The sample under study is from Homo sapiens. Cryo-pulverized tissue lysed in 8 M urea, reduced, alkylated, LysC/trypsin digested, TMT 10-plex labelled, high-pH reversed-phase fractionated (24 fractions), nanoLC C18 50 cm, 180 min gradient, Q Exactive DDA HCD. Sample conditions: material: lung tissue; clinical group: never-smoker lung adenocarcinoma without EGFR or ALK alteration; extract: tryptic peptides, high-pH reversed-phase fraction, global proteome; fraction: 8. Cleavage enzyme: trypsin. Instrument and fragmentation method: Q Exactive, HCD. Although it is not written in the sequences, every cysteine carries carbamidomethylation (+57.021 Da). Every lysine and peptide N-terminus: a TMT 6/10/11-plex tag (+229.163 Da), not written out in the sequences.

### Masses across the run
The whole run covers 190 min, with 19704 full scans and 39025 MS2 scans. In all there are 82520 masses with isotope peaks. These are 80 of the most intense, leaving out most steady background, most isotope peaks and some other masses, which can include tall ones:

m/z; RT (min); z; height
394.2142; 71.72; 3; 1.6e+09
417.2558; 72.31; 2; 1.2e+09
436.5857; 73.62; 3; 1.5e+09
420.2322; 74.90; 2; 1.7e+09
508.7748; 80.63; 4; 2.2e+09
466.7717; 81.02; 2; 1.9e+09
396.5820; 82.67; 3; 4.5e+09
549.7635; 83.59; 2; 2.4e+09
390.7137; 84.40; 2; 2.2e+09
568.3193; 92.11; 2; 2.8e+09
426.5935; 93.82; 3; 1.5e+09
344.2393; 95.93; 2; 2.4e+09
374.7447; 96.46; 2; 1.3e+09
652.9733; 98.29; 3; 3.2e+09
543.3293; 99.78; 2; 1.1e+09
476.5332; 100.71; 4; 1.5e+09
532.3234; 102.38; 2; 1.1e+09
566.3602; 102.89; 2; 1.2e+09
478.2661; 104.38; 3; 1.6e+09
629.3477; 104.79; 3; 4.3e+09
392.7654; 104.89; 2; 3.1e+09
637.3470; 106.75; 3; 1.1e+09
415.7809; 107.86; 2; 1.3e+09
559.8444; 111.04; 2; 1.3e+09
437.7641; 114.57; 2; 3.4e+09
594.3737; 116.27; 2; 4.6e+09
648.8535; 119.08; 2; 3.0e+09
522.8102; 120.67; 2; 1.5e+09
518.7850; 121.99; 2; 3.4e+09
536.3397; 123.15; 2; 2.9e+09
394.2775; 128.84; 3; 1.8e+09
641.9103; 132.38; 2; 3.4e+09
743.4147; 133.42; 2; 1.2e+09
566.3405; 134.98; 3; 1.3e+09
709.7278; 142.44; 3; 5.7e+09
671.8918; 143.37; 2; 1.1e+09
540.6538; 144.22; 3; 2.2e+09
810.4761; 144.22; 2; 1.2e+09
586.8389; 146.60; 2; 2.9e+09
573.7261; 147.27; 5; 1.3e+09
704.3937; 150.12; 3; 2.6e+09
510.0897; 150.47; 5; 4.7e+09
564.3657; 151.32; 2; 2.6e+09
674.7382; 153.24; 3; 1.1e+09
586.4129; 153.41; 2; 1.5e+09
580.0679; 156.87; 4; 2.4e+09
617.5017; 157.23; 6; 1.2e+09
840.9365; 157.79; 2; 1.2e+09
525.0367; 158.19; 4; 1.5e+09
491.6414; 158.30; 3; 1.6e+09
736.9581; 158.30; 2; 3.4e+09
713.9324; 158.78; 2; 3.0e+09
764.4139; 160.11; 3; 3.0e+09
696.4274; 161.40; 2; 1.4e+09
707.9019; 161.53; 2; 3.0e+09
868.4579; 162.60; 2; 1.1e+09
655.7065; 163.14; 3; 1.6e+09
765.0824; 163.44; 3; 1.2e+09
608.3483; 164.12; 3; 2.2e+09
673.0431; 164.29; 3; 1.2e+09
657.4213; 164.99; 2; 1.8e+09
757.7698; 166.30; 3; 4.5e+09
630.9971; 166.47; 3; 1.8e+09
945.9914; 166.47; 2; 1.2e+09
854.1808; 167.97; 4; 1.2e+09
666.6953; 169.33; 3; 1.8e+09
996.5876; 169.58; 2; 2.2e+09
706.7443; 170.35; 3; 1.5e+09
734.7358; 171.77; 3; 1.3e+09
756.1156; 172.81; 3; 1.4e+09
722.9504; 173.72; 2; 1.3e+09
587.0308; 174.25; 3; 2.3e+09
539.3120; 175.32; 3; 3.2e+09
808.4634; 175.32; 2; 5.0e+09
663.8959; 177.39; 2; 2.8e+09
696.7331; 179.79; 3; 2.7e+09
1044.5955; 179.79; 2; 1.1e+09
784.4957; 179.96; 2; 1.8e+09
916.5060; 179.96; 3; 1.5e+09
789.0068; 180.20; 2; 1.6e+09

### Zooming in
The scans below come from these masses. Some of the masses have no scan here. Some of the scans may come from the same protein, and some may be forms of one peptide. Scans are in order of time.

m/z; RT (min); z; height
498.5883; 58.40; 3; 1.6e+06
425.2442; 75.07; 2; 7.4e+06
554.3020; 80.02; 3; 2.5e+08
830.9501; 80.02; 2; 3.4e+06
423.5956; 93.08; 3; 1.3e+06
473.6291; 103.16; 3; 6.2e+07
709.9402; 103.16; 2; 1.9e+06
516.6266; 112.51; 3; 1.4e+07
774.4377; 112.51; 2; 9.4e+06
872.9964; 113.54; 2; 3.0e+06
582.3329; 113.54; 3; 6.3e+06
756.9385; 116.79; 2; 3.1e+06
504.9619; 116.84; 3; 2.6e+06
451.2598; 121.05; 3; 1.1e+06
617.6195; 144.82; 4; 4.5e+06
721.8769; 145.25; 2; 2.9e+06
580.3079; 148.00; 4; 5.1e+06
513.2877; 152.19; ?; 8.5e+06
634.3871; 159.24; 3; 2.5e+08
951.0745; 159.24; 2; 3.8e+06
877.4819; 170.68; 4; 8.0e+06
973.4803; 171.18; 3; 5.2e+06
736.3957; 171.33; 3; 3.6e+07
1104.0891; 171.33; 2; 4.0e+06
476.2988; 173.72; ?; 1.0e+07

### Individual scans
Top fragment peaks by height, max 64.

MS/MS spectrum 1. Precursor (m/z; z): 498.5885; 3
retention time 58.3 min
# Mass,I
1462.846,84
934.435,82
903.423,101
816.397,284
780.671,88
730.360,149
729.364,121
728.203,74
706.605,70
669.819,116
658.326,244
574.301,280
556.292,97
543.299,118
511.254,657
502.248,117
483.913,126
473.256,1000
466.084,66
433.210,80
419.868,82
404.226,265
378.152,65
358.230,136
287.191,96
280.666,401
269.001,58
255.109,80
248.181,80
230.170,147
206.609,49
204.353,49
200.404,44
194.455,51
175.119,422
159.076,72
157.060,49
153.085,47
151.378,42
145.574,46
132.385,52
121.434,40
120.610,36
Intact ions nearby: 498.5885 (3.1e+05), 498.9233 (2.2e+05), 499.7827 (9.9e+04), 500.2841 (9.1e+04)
Best hit: GADTSSADRQTR
Reliability: secure, 99%
From: Kinesin-like protein KIF2A (KIF2A, O00139) (or a close relative)
Marked peaks:
int SA: 159.076
y_1: 175.119
cleaved tag: 230.170
y_4^2+: 280.666
b_1: 287.191
b_2: 358.230
y_3: 404.226
b_3: 473.256
y_9-18^2+: 502.248
y_9^2+: 511.254
y_4-17: 543.299
b_4-18: 556.292
b_4: 574.301
y_5-17: 658.326
y_6-17: 729.364
b_6-18: 730.360
y_7-17: 816.397
y_8-17: 903.423
b_8: 934.435

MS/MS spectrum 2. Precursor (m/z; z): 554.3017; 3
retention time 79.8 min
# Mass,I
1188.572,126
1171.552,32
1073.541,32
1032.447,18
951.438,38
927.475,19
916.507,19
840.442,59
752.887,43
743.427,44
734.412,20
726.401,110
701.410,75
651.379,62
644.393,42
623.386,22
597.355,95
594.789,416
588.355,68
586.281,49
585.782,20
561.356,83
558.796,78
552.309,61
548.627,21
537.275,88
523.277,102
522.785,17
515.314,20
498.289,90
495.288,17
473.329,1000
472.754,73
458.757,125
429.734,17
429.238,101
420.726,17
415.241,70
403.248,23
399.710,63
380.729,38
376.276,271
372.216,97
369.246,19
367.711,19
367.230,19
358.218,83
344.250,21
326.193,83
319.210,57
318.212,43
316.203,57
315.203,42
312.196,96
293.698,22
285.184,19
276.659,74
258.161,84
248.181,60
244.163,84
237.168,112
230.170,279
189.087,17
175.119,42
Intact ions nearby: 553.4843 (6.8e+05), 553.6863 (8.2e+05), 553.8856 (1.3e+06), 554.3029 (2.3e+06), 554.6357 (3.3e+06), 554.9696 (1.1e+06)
Best hit: REVENSEDPK
Reliability: secure, 99%
From: Vinculin (VCL, P18206)
Marked peaks:
cleaved tag: 230.170
y_2^2+: 237.168
b_2^2+: 258.161
b_4^2+: 372.216
y_1: 376.276
b_5-17^2+: 420.726
b_5^2+: 429.238
b_6^2+: 472.754
y_2: 473.329
b_2-17: 498.289
b_2: 515.314
b_7^2+: 537.275
p-17^3+: 548.627
b_8-18^2+: 585.782
b_8-17^2+: 586.281
y_3: 588.355
b_8^2+: 594.789
b_3-17: 597.355
b_4-17: 726.401
b_4: 743.427
b_5-17: 840.442
b_6-17: 927.475
b_7: 1073.541
b_8-17: 1171.552
b_8: 1188.572

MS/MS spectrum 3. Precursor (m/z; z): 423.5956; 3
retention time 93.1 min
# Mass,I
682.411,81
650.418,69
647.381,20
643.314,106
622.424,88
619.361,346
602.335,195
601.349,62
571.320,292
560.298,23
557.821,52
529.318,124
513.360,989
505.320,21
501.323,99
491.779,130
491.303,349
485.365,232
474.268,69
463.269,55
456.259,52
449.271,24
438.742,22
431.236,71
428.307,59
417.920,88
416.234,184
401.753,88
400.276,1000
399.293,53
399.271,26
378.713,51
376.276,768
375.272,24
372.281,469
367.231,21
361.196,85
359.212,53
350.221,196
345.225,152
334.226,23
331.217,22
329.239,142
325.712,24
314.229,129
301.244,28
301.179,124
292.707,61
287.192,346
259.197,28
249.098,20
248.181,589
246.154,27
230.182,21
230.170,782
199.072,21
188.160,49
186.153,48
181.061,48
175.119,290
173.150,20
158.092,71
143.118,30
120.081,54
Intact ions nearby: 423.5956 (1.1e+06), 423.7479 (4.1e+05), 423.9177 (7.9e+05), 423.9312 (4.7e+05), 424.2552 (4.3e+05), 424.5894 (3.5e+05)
Best hit: GILHQDK
Reliability: secure, 99%
From: Pseudouridylate synthase RPUSD4, mitochondrial (RPUSD4, Q96CM3)
Marked peaks:
cleaved tag: 230.170
y_2^2+: 246.154
a_1: 259.197
b_1: 287.192
y_3-18^2+: 301.179
b_4^2+: 325.712
a_2: 372.281
y_1: 376.276
y_4^2+: 378.713
b_2: 400.276
p-17^3+: 417.920
b_6-17^2+: 438.742
a_3: 485.365
y_2: 491.303
b_3: 513.360
y_3-18: 601.349
y_3-17: 602.335
y_3: 619.361
a_4: 622.424
b_4: 650.418

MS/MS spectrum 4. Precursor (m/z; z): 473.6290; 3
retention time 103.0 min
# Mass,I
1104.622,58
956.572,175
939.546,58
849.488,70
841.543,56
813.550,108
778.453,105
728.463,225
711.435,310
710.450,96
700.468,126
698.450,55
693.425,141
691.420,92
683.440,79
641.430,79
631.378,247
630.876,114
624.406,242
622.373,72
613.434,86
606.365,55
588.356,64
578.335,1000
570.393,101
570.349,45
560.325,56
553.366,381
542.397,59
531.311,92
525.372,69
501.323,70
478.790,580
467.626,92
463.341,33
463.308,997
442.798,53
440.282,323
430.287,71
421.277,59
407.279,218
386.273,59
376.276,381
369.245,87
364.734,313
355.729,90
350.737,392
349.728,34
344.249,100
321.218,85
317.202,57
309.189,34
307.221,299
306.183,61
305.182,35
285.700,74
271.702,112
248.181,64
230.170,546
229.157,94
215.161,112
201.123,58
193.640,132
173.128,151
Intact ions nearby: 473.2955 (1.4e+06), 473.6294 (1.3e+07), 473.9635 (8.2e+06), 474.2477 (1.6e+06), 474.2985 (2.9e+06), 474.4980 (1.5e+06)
Best hit: RALASIDSK
Reliability: secure, 99%
From: Vinculin (VCL, P18206)
Marked peaks:
int SI-28: 173.128
b_1^2+: 193.640
int SI: 201.123
b_2^2+: 229.157
cleaved tag: 230.170
b_3^2+: 285.700
b_4^2+: 321.218
b_5-18^2+: 355.729
b_5^2+: 364.734
y_1: 376.276
b_1: 386.273
b_6^2+: 421.277
b_2-17: 440.282
y_2: 463.308
p-18^3+: 467.626
b_7^2+: 478.790
a_3: 542.397
b_3-17: 553.366
y_3-18: 560.325
b_3: 570.393
y_3: 578.335
a_4: 613.434
b_4-17: 624.406
b_4: 641.430
y_4: 691.420
a_5: 700.468
b_5-18: 710.450
b_5-17: 711.435
b_5: 728.463
y_5: 778.453
a_6: 813.550
b_6: 841.543
y_6: 849.488
b_7-17: 939.546
b_7: 956.572

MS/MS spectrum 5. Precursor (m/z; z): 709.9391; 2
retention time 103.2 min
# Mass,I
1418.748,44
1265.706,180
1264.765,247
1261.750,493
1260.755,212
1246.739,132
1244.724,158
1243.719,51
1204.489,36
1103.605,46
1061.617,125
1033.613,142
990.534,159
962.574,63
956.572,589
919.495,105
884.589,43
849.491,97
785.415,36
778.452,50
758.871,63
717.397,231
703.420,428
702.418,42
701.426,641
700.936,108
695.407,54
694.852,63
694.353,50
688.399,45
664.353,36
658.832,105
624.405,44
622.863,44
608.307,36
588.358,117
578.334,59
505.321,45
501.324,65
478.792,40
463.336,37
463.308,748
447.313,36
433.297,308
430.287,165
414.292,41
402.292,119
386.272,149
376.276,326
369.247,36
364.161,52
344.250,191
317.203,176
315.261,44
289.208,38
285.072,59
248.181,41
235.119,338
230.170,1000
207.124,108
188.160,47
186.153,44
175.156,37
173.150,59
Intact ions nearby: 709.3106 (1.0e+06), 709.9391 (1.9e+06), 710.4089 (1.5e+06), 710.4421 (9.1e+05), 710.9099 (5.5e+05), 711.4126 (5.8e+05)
Same neutral mass as scan 4, in a different charge state and at about the same time. Recurring here: that scan's b_1, b_7, b_7^2+, y_1, y_2, y_3, y_5 and y_6.
Best hit: RALASIDSK
Reliability: secure, 99%
From: Vinculin (VCL, P18206)
Marked peaks:
cleaved tag: 230.170
y_1: 376.276
b_1: 386.272
y_2: 463.308
b_7^2+: 478.792
y_3: 578.334
b_4-17: 624.405
p-18^2+: 700.936
p-17^2+: 701.426
y_5: 778.452
y_6: 849.491
b_7: 956.572
y_7: 962.574
y_8: 1033.613
Probable second peptide in the scan: SIASEPTEK, charge 2, m/z 710.41; its peaks: b_2 430.287, b_3 501.324, y_2 505.321, b_4 588.358, y_4 703.420, b_5 717.397, y_6 919.495, y_7 990.534

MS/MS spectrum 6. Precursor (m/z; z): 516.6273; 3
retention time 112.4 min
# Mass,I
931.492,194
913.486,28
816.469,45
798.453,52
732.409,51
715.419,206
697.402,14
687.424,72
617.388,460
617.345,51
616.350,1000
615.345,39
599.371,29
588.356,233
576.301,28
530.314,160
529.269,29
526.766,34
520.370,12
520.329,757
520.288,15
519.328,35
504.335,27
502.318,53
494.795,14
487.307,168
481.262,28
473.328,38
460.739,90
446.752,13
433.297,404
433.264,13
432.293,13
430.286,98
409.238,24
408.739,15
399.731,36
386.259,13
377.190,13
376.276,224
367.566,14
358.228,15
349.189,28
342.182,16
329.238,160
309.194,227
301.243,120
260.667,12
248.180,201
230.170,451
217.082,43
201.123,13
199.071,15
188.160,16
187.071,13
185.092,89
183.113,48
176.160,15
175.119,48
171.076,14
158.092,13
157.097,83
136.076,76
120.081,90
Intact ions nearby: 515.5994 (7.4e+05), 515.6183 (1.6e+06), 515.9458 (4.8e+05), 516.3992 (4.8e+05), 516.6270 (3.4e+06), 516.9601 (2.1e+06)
Best hit: VTGEVTDPSGK
Reliability: secure, 99%
From: Oxysterol-binding protein 1 (OSBP, P22059)
Marked peaks:
int PS-28: 157.097
int VT-18: 183.113
int PS: 185.092
int GE: 187.071
int TD-18: 199.071
int VT: 201.123
int TD: 217.082
cleaved tag: 230.170
y_3^2+: 260.667
a_1: 301.243
y_4^2+: 309.194
b_1: 329.238
y_1: 376.276
b_2: 430.286
y_2: 433.297
b_3: 487.307
y_3-18: 502.318
y_3: 520.329
a_4: 588.356
y_4-18: 599.371
b_4: 616.350
a_5: 687.424
b_5-18: 697.402
b_5: 715.419
y_5: 732.409
b_6-18: 798.453
b_6: 816.469
b_7-18: 913.486
b_7: 931.492

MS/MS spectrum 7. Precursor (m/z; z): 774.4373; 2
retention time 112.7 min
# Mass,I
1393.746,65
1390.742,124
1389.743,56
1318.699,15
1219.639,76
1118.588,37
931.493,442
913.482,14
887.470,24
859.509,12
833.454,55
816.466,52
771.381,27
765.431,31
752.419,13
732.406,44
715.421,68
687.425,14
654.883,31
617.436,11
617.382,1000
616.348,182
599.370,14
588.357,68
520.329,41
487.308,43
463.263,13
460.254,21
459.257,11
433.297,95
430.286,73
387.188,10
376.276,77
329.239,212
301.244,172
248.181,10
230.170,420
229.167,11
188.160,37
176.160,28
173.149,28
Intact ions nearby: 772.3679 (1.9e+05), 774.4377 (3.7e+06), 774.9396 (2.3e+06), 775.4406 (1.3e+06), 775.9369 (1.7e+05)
Same neutral mass as scan 6, in a different charge state and at about the same time. Shared peaks include that scan's b_4, b_5, b_6, b_7, y_1, y_2, y_3 and y_5.
Best hit: VTGEVTDPSGK
Reliability: secure, 99%
From: Oxysterol-binding protein 1 (OSBP, P22059)
Marked peaks:
cleaved tag: 230.170
a_1: 301.244
b_1: 329.239
y_1: 376.276
int TGEV: 387.188
b_2: 430.286
y_2: 433.297
b_3: 487.308
y_3: 520.329
a_4: 588.357
y_4-18: 599.370
b_4: 616.348
y_4: 617.382
a_5: 687.425
b_5: 715.421
y_5: 732.406
p-18^2+: 765.431
b_6: 816.466
y_6: 833.454
b_7-18: 913.482
b_7: 931.493
y_9: 1118.588
y_10: 1219.639

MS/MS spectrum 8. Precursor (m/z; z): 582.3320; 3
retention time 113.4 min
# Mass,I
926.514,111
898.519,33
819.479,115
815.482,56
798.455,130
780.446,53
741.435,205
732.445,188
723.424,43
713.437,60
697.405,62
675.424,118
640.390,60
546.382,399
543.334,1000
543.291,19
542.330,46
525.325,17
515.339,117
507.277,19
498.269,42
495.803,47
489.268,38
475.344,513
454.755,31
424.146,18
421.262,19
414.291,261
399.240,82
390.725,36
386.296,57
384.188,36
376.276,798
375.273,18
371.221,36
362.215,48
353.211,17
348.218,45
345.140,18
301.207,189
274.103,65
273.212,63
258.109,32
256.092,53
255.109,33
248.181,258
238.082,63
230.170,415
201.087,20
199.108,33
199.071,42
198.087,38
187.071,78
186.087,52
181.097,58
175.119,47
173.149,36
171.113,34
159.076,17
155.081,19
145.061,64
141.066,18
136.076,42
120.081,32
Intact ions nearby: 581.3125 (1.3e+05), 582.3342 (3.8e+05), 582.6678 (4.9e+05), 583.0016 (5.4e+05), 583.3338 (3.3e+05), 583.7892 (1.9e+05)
Best hit: ALEPTGQSGEAVK
Reliability: secure, 99%
From: Negative elongation factor B (NELFB, Q8WX92)
Marked peaks:
int TG-18: 141.066
int SG: 145.061
int TG: 159.076
int AV: 171.113
int PT-18: 181.097
int GQ: 186.087
int GE: 187.071
int PT: 199.108
int EA: 201.087
cleaved tag: 230.170
int SGE-18: 256.092
int GEA: 258.109
a_1: 273.212
int SGE: 274.103
b_1: 301.207
int SGEA: 345.140
y_1: 376.276
int PTGQ: 384.188
a_2: 386.296
b_2: 414.291
y_2: 475.344
a_3: 515.339
b_3-18: 525.325
b_3: 543.334
y_3: 546.382
b_4: 640.390
y_4: 675.424
a_5: 713.437
b_5-18: 723.424
y_5: 732.445
b_5: 741.435
b_6-18: 780.446
b_6: 798.455
y_6: 819.479
a_7: 898.519
b_7: 926.514

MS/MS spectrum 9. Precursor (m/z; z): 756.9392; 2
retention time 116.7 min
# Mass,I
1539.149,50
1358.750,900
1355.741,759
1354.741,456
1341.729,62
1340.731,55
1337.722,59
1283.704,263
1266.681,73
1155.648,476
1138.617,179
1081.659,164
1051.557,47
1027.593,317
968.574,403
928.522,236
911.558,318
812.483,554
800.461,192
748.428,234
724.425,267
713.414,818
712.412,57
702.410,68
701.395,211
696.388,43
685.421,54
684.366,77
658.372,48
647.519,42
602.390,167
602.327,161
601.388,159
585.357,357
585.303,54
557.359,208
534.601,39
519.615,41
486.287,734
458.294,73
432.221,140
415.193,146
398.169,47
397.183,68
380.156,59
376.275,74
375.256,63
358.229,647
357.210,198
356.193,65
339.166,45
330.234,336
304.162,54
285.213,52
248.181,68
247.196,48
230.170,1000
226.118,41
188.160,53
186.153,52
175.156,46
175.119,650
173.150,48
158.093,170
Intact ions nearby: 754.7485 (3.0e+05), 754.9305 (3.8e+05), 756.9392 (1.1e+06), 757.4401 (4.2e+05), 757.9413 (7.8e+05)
Best hit: QQVQVVGLQER
Reliability: secure, 99%
From: Kinesin-like protein KIF2A (KIF2A, O00139)
Marked peaks:
y_1-17: 158.093
y_1: 175.119
cleaved tag: 230.170
y_2: 304.162
a_1: 330.234
int QVQ: 356.193
b_1: 358.229
y_3-17: 415.193
y_3: 432.221
a_2: 458.294
b_2: 486.287
a_3: 557.359
y_5-17: 585.303
b_3: 585.357
y_5: 602.327
y_6-17: 684.366
a_4: 685.421
b_4-17: 696.388
y_6: 701.395
b_4: 713.414
p-17^2+: 748.428
y_7: 800.461
b_5: 812.483
b_6: 911.558
y_8: 928.522
b_7: 968.574
y_9: 1027.593
b_8: 1081.659
y_10-17: 1138.617
y_10: 1155.648

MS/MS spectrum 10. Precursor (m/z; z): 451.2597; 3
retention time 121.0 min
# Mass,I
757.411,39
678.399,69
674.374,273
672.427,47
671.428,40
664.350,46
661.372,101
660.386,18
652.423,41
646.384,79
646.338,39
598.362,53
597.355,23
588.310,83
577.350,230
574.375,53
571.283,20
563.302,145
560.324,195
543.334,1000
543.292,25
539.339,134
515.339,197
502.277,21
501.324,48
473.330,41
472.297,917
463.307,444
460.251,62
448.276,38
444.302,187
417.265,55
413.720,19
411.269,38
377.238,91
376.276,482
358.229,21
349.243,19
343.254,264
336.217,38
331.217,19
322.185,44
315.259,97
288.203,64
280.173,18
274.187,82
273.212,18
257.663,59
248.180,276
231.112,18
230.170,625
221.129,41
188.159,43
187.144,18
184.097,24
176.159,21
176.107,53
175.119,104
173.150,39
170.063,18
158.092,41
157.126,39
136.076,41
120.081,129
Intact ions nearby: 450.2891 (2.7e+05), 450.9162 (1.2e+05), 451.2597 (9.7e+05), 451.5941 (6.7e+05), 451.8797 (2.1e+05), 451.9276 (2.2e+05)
Best hit: LEAMTNSK
Reliability: secure, 99%
From: Vinculin (VCL, P18206)
Marked peaks:
cleaved tag: 230.170
y_3-18^2+: 280.173
a_1: 315.259
b_1: 343.254
y_1: 376.276
a_2: 444.302
y_2: 463.307
b_2: 472.297
a_3: 515.339
b_3: 543.334
y_3-17: 560.324
y_3: 577.350
y_4-18: 660.386
y_4-17: 661.372
b_4: 674.374
y_4: 678.399
b_5-18: 757.411

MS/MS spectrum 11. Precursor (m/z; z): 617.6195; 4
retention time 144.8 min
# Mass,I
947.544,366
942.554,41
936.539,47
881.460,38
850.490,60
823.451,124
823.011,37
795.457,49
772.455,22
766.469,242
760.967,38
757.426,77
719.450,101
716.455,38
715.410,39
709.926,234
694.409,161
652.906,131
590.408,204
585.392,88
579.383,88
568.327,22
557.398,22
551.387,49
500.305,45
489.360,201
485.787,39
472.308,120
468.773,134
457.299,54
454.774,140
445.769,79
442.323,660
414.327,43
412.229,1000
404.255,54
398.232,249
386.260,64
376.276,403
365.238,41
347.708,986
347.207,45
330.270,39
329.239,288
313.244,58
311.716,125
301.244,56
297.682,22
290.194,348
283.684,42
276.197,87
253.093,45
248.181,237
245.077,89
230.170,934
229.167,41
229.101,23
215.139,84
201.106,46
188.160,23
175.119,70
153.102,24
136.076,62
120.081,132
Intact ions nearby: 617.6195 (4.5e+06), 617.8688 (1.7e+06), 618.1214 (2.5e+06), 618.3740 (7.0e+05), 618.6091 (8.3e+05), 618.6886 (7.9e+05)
Best hit: VLHDEILNKPMETLK
Reliability: secure, 99%
From: UDP-N-acetylglucosamine transporter (SLC35A3, Q9Y2D2)
Marked peaks:
int PM-28: 201.106
int TL: 215.139
int PM: 229.101
cleaved tag: 230.170
int DE: 245.077
int HD: 253.093
b_3^2+: 290.194
a_1: 301.244
b_1: 329.239
b_4^2+: 347.708
y_1: 376.276
b_5^2+: 412.229
a_2: 414.327
b_2: 442.323
b_6^2+: 468.773
int NK: 472.308
y_2: 489.360
a_3: 551.387
b_3: 579.383
int LNK: 585.392
y_3: 590.408
y_7^2+: 652.906
b_4: 694.409
y_8^2+: 709.926
y_4: 719.450
b_9^2+: 760.967
y_9^2+: 766.469
a_5: 795.457
y_10^2+: 823.011
b_5: 823.451
y_5: 850.490
b_6: 936.539
y_6: 947.544

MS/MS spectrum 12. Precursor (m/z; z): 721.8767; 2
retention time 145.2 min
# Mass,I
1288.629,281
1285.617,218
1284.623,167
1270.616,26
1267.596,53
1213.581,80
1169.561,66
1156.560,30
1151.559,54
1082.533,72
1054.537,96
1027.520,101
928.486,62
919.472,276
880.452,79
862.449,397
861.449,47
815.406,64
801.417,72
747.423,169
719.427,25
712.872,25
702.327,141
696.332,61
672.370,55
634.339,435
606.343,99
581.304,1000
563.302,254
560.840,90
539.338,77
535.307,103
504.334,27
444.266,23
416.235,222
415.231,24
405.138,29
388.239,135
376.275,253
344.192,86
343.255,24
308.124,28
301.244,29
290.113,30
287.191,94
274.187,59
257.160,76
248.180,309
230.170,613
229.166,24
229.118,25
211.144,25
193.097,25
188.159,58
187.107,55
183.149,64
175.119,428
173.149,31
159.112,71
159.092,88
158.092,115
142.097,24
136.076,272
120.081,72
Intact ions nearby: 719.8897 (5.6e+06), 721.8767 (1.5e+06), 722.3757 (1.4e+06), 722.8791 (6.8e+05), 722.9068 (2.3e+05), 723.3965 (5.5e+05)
Best hit: GEFAIDGYSVR
Reliability: secure, 99%
From: Src kinase-associated phosphoprotein 2 (SKAP2, O75563)
Marked peaks:
F immonium: 120.081
Y immonium: 136.076
y_1-17: 158.092
int SV-28: 159.112
y_1: 175.119
int SV: 187.107
int ID: 229.118
cleaved tag: 230.170
y_2-17: 257.160
y_2: 274.187
b_1: 287.191
int GYS-18: 290.113
int GYS: 308.124
y_3-17: 344.192
a_2: 388.239
b_2: 416.235
a_3: 535.307
b_3: 563.302
y_5: 581.304
a_4: 606.343
b_4: 634.339
y_6: 696.332
p-18^2+: 712.872
a_5: 719.427
b_5: 747.423
b_6: 862.449
y_8: 880.452
b_7: 919.472
y_9: 1027.520
a_8: 1054.537
b_8: 1082.533
b_9-18: 1151.559
y_10: 1156.560
b_9: 1169.561

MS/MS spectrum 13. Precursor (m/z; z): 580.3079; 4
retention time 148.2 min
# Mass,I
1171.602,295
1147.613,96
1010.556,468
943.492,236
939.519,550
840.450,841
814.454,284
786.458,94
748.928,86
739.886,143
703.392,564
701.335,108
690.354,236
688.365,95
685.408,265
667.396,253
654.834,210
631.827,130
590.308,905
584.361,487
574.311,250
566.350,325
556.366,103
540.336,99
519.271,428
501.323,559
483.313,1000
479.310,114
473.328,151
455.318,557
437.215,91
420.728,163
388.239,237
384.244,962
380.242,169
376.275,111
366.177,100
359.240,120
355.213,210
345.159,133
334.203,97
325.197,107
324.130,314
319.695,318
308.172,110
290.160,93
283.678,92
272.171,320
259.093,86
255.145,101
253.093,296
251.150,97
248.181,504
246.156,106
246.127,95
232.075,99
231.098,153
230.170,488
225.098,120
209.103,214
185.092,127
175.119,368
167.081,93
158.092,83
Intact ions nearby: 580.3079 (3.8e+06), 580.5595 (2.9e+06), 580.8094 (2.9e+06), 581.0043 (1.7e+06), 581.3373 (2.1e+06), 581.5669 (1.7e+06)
Best hit: PGVTTEEIDHAVHLACIAR
Reliability: secure, 99%
From: Methionine aminopeptidase 1 (METAP1, P53582)
Marked peaks:
y_1-17: 158.092
y_1: 175.119
int HA: 209.103
int DH-28: 225.098
cleaved tag: 230.170
int TE: 231.098
int AC: 232.075
y_2: 246.156
int HL: 251.150
int DH: 253.093
int EE: 259.093
int HAV: 308.172
int DHA: 324.130
int LAC: 345.159
y_3: 359.240
int IDH: 366.177
b_2: 384.244
y_7^2+: 420.728
int IDHA: 437.215
a_3: 455.318
b_3: 483.313
y_4: 519.271
a_4: 556.366
b_4-18: 566.350
y_10^2+: 574.311
b_4: 584.361
y_5: 590.308
y_11^2+: 631.827
b_10^2+: 654.834
b_5-18: 667.396
b_5: 685.408
y_12^2+: 688.365
b_11^2+: 690.354
y_6: 703.392
b_12^2+: 739.886
a_6: 786.458
b_6: 814.454
y_7: 840.450
y_8: 939.519
b_7: 943.492
y_9: 1010.556
y_10: 1147.613
b_9: 1171.602

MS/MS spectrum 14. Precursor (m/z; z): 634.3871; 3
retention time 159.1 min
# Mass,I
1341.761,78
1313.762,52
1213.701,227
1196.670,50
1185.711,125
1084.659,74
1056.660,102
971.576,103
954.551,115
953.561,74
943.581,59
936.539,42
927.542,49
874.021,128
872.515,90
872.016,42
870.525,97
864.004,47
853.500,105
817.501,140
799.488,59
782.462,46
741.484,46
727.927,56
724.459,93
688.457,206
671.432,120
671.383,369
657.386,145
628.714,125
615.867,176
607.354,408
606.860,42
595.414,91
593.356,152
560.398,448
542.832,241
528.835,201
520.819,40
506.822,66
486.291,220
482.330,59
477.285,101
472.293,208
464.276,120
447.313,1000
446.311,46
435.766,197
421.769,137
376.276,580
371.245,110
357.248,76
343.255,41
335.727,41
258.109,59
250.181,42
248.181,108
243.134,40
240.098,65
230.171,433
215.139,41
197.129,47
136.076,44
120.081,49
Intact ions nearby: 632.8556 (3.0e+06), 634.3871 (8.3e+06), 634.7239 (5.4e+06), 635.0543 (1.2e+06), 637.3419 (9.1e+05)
Best hit: IRLEETLEQLAK
Reliability: secure, 99%
From: Oxysterol-binding protein 1 (OSBP, P22059)
Marked peaks:
int TL-18: 197.129
int TL: 215.139
cleaved tag: 230.171
int EQ-18: 240.098
int LE: 243.134
b_2^2+: 250.181
int EQ: 258.109
b_1: 343.255
b_4^2+: 371.245
y_1: 376.276
b_5^2+: 435.766
y_2: 447.313
b_6-18^2+: 477.285
b_2-17: 482.330
b_6^2+: 486.291
b_7^2+: 542.832
y_3: 560.398
b_3-17: 595.414
b_8^2+: 607.354
p-17^3+: 628.714
b_9^2+: 671.383
y_4-17: 671.432
y_4: 688.457
b_4-17: 724.459
b_10^2+: 727.927
b_4: 741.484
y_5-18: 799.488
y_5: 817.501
b_5-17: 853.500
b_5: 870.525
a_6: 943.581
b_6-18: 953.561
b_6-17: 954.551
b_6: 971.576
a_7: 1056.660
b_7: 1084.659
a_8: 1185.711
b_8-17: 1196.670
b_8: 1213.701
a_9: 1313.762
b_9: 1341.761

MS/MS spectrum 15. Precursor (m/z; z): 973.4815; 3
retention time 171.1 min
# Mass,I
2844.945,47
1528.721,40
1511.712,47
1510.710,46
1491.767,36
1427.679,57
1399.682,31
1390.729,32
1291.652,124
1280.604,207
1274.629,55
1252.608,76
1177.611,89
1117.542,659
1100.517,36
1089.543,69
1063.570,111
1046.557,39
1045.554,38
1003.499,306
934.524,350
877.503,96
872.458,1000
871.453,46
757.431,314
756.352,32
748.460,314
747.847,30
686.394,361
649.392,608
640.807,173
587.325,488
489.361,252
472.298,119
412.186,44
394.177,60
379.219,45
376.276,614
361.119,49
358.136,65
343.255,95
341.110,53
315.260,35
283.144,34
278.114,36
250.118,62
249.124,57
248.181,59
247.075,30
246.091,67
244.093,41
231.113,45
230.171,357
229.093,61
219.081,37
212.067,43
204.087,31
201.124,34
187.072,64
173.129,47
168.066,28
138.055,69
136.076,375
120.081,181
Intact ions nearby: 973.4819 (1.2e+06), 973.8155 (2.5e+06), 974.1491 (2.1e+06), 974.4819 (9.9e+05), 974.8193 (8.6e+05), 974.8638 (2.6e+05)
Best hit: LEDVADMNYFTVNNEGEVCIK
Reliability: secure, 99%
From: Long-chain-fatty-acid--CoA ligase 5 (ACSL5, Q9ULC5)
Marked peaks:
F immonium: 120.081
Y immonium: 136.076
int TV-28: 173.129
int AD: 187.072
int TV: 201.124
int DM-28: 219.081
int NN: 229.093
cleaved tag: 230.171
int FT-18: 231.113
int NE: 244.093
int MN: 246.091
int DM: 247.075
int FT: 249.124
int NY-28: 250.118
int NY: 278.114
a_1: 315.260
b_1: 343.255
int NNE: 358.136
int DMN: 361.119
y_1: 376.276
int YFT-18: 394.177
int YFT: 412.186
b_2: 472.298
y_2: 489.361
b_3: 587.325
y_3: 649.392
b_4: 686.394
y_4: 748.460
b_5: 757.431
b_6: 872.458
y_5: 877.503
y_6: 934.524
b_7: 1003.499
y_7-18: 1045.554
y_7-18 isotope: 1046.557
y_7: 1063.570
a_8: 1089.543
b_8-17: 1100.517
b_8: 1117.542
y_8: 1177.611
a_9: 1252.608
y_9-17: 1274.629
b_9: 1280.604
y_9: 1291.652
y_10: 1390.729
a_10: 1399.682
b_10: 1427.679
y_11: 1491.767
b_11-18: 1510.710
b_11-18 isotope: 1511.712
b_11: 1528.721

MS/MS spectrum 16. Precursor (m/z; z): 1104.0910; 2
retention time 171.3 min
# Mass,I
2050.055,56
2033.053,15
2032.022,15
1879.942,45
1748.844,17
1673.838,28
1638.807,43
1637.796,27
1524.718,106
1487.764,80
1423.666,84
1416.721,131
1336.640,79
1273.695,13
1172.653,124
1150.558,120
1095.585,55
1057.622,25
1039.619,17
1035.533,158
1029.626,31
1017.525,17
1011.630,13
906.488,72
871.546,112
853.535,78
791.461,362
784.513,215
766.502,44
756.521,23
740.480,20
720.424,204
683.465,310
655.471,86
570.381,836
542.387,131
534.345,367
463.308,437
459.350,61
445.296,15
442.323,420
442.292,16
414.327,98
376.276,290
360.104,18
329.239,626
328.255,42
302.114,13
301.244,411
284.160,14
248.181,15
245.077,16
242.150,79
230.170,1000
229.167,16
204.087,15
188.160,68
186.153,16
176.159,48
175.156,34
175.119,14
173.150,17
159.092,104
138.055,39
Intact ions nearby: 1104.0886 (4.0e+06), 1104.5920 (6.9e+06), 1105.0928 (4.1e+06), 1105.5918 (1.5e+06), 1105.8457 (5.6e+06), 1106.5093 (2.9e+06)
Best hit: VLQLTSWDEDAWASK
Reliability: secure, 99%
From: Vinculin (VCL, P18206)
Marked peaks:
W immonium: 159.092
cleaved tag: 230.170
int LQ: 242.150
int DE: 245.077
a_1: 301.244
int WD: 302.114
b_1: 329.239
int DED: 360.104
y_1: 376.276
a_2: 414.327
b_2: 442.323
y_2-18: 445.296
y_2: 463.308
y_3: 534.345
a_3: 542.387
b_3: 570.381
a_4: 655.471
b_4: 683.465
y_4: 720.424
a_5: 756.521
b_5-18: 766.502
b_5: 784.513
y_5: 791.461
b_6-18: 853.535
b_6: 871.546
y_6: 906.488
y_7-18: 1017.525
a_7: 1029.626
y_7: 1035.533
b_7-18: 1039.619
b_7: 1057.622
p-17^2+: 1095.585
y_8: 1150.558
b_8: 1172.653
y_9: 1336.640
b_10: 1416.721
y_10: 1423.666
b_11: 1487.764
y_11: 1524.718
y_12: 1637.796
y_12 isotope: 1638.807
b_12: 1673.838
y_13-17: 1748.844

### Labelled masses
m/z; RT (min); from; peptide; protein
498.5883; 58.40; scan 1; GADTSSADRQTR; KIF2A (or a close relative)
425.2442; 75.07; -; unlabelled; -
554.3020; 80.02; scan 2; REVENSEDPK; VCL
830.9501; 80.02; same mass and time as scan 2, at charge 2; REVENSEDPK; VCL
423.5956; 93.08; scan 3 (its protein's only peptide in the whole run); GILHQDK; RPUSD4 (rests on one peptide)
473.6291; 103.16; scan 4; RALASIDSK; VCL
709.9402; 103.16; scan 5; RALASIDSK; VCL
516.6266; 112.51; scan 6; VTGEVTDPSGK; OSBP
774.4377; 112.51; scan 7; VTGEVTDPSGK; OSBP
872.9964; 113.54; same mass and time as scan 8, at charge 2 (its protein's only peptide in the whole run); ALEPTGQSGEAVK; NELFB (rests on one peptide)
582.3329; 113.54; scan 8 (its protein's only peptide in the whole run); ALEPTGQSGEAVK; NELFB (rests on one peptide)
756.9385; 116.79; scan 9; QQVQVVGLQER; KIF2A
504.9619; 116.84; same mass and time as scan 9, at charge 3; QQVQVVGLQER; KIF2A
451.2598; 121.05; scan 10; LEAMTNSK; VCL
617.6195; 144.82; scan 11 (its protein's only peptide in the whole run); VLHDEILNKPMETLK; SLC35A3 (rests on one peptide)
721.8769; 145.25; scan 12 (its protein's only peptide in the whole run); GEFAIDGYSVR; SKAP2 (rests on one peptide)
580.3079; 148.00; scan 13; PGVTTEEIDHAVHLACIAR; METAP1
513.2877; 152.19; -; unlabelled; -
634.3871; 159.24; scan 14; IRLEETLEQLAK; OSBP
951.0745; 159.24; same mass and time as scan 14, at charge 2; IRLEETLEQLAK; OSBP
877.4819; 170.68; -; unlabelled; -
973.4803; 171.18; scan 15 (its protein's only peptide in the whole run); LEDVADMNYFTVNNEGEVCIK; ACSL5 (rests on one peptide)
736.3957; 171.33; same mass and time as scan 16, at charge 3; VLQLTSWDEDAWASK; VCL
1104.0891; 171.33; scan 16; VLQLTSWDEDAWASK; VCL
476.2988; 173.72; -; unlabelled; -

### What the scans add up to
- Scans 1 and 9: 2 peptides of Kinesin-like protein KIF2A (KIF2A, O00139). These scans cover residues 392-402 and 464-475 of its 706 residues. 1 of the peptides could also come from a close relative.
- Scans 2, 4, 5, 10 and 16: 4 peptides of Vinculin (VCL, P18206). These scans cover residues 247-261, 268-276, 374-381 and 769-778 of its 1134 residues.
- Scans 6, 7 and 14: 2 peptides of Oxysterol-binding protein 1 (OSBP, P22059). These scans cover residues 302-313 and 627-637 of its 807 residues.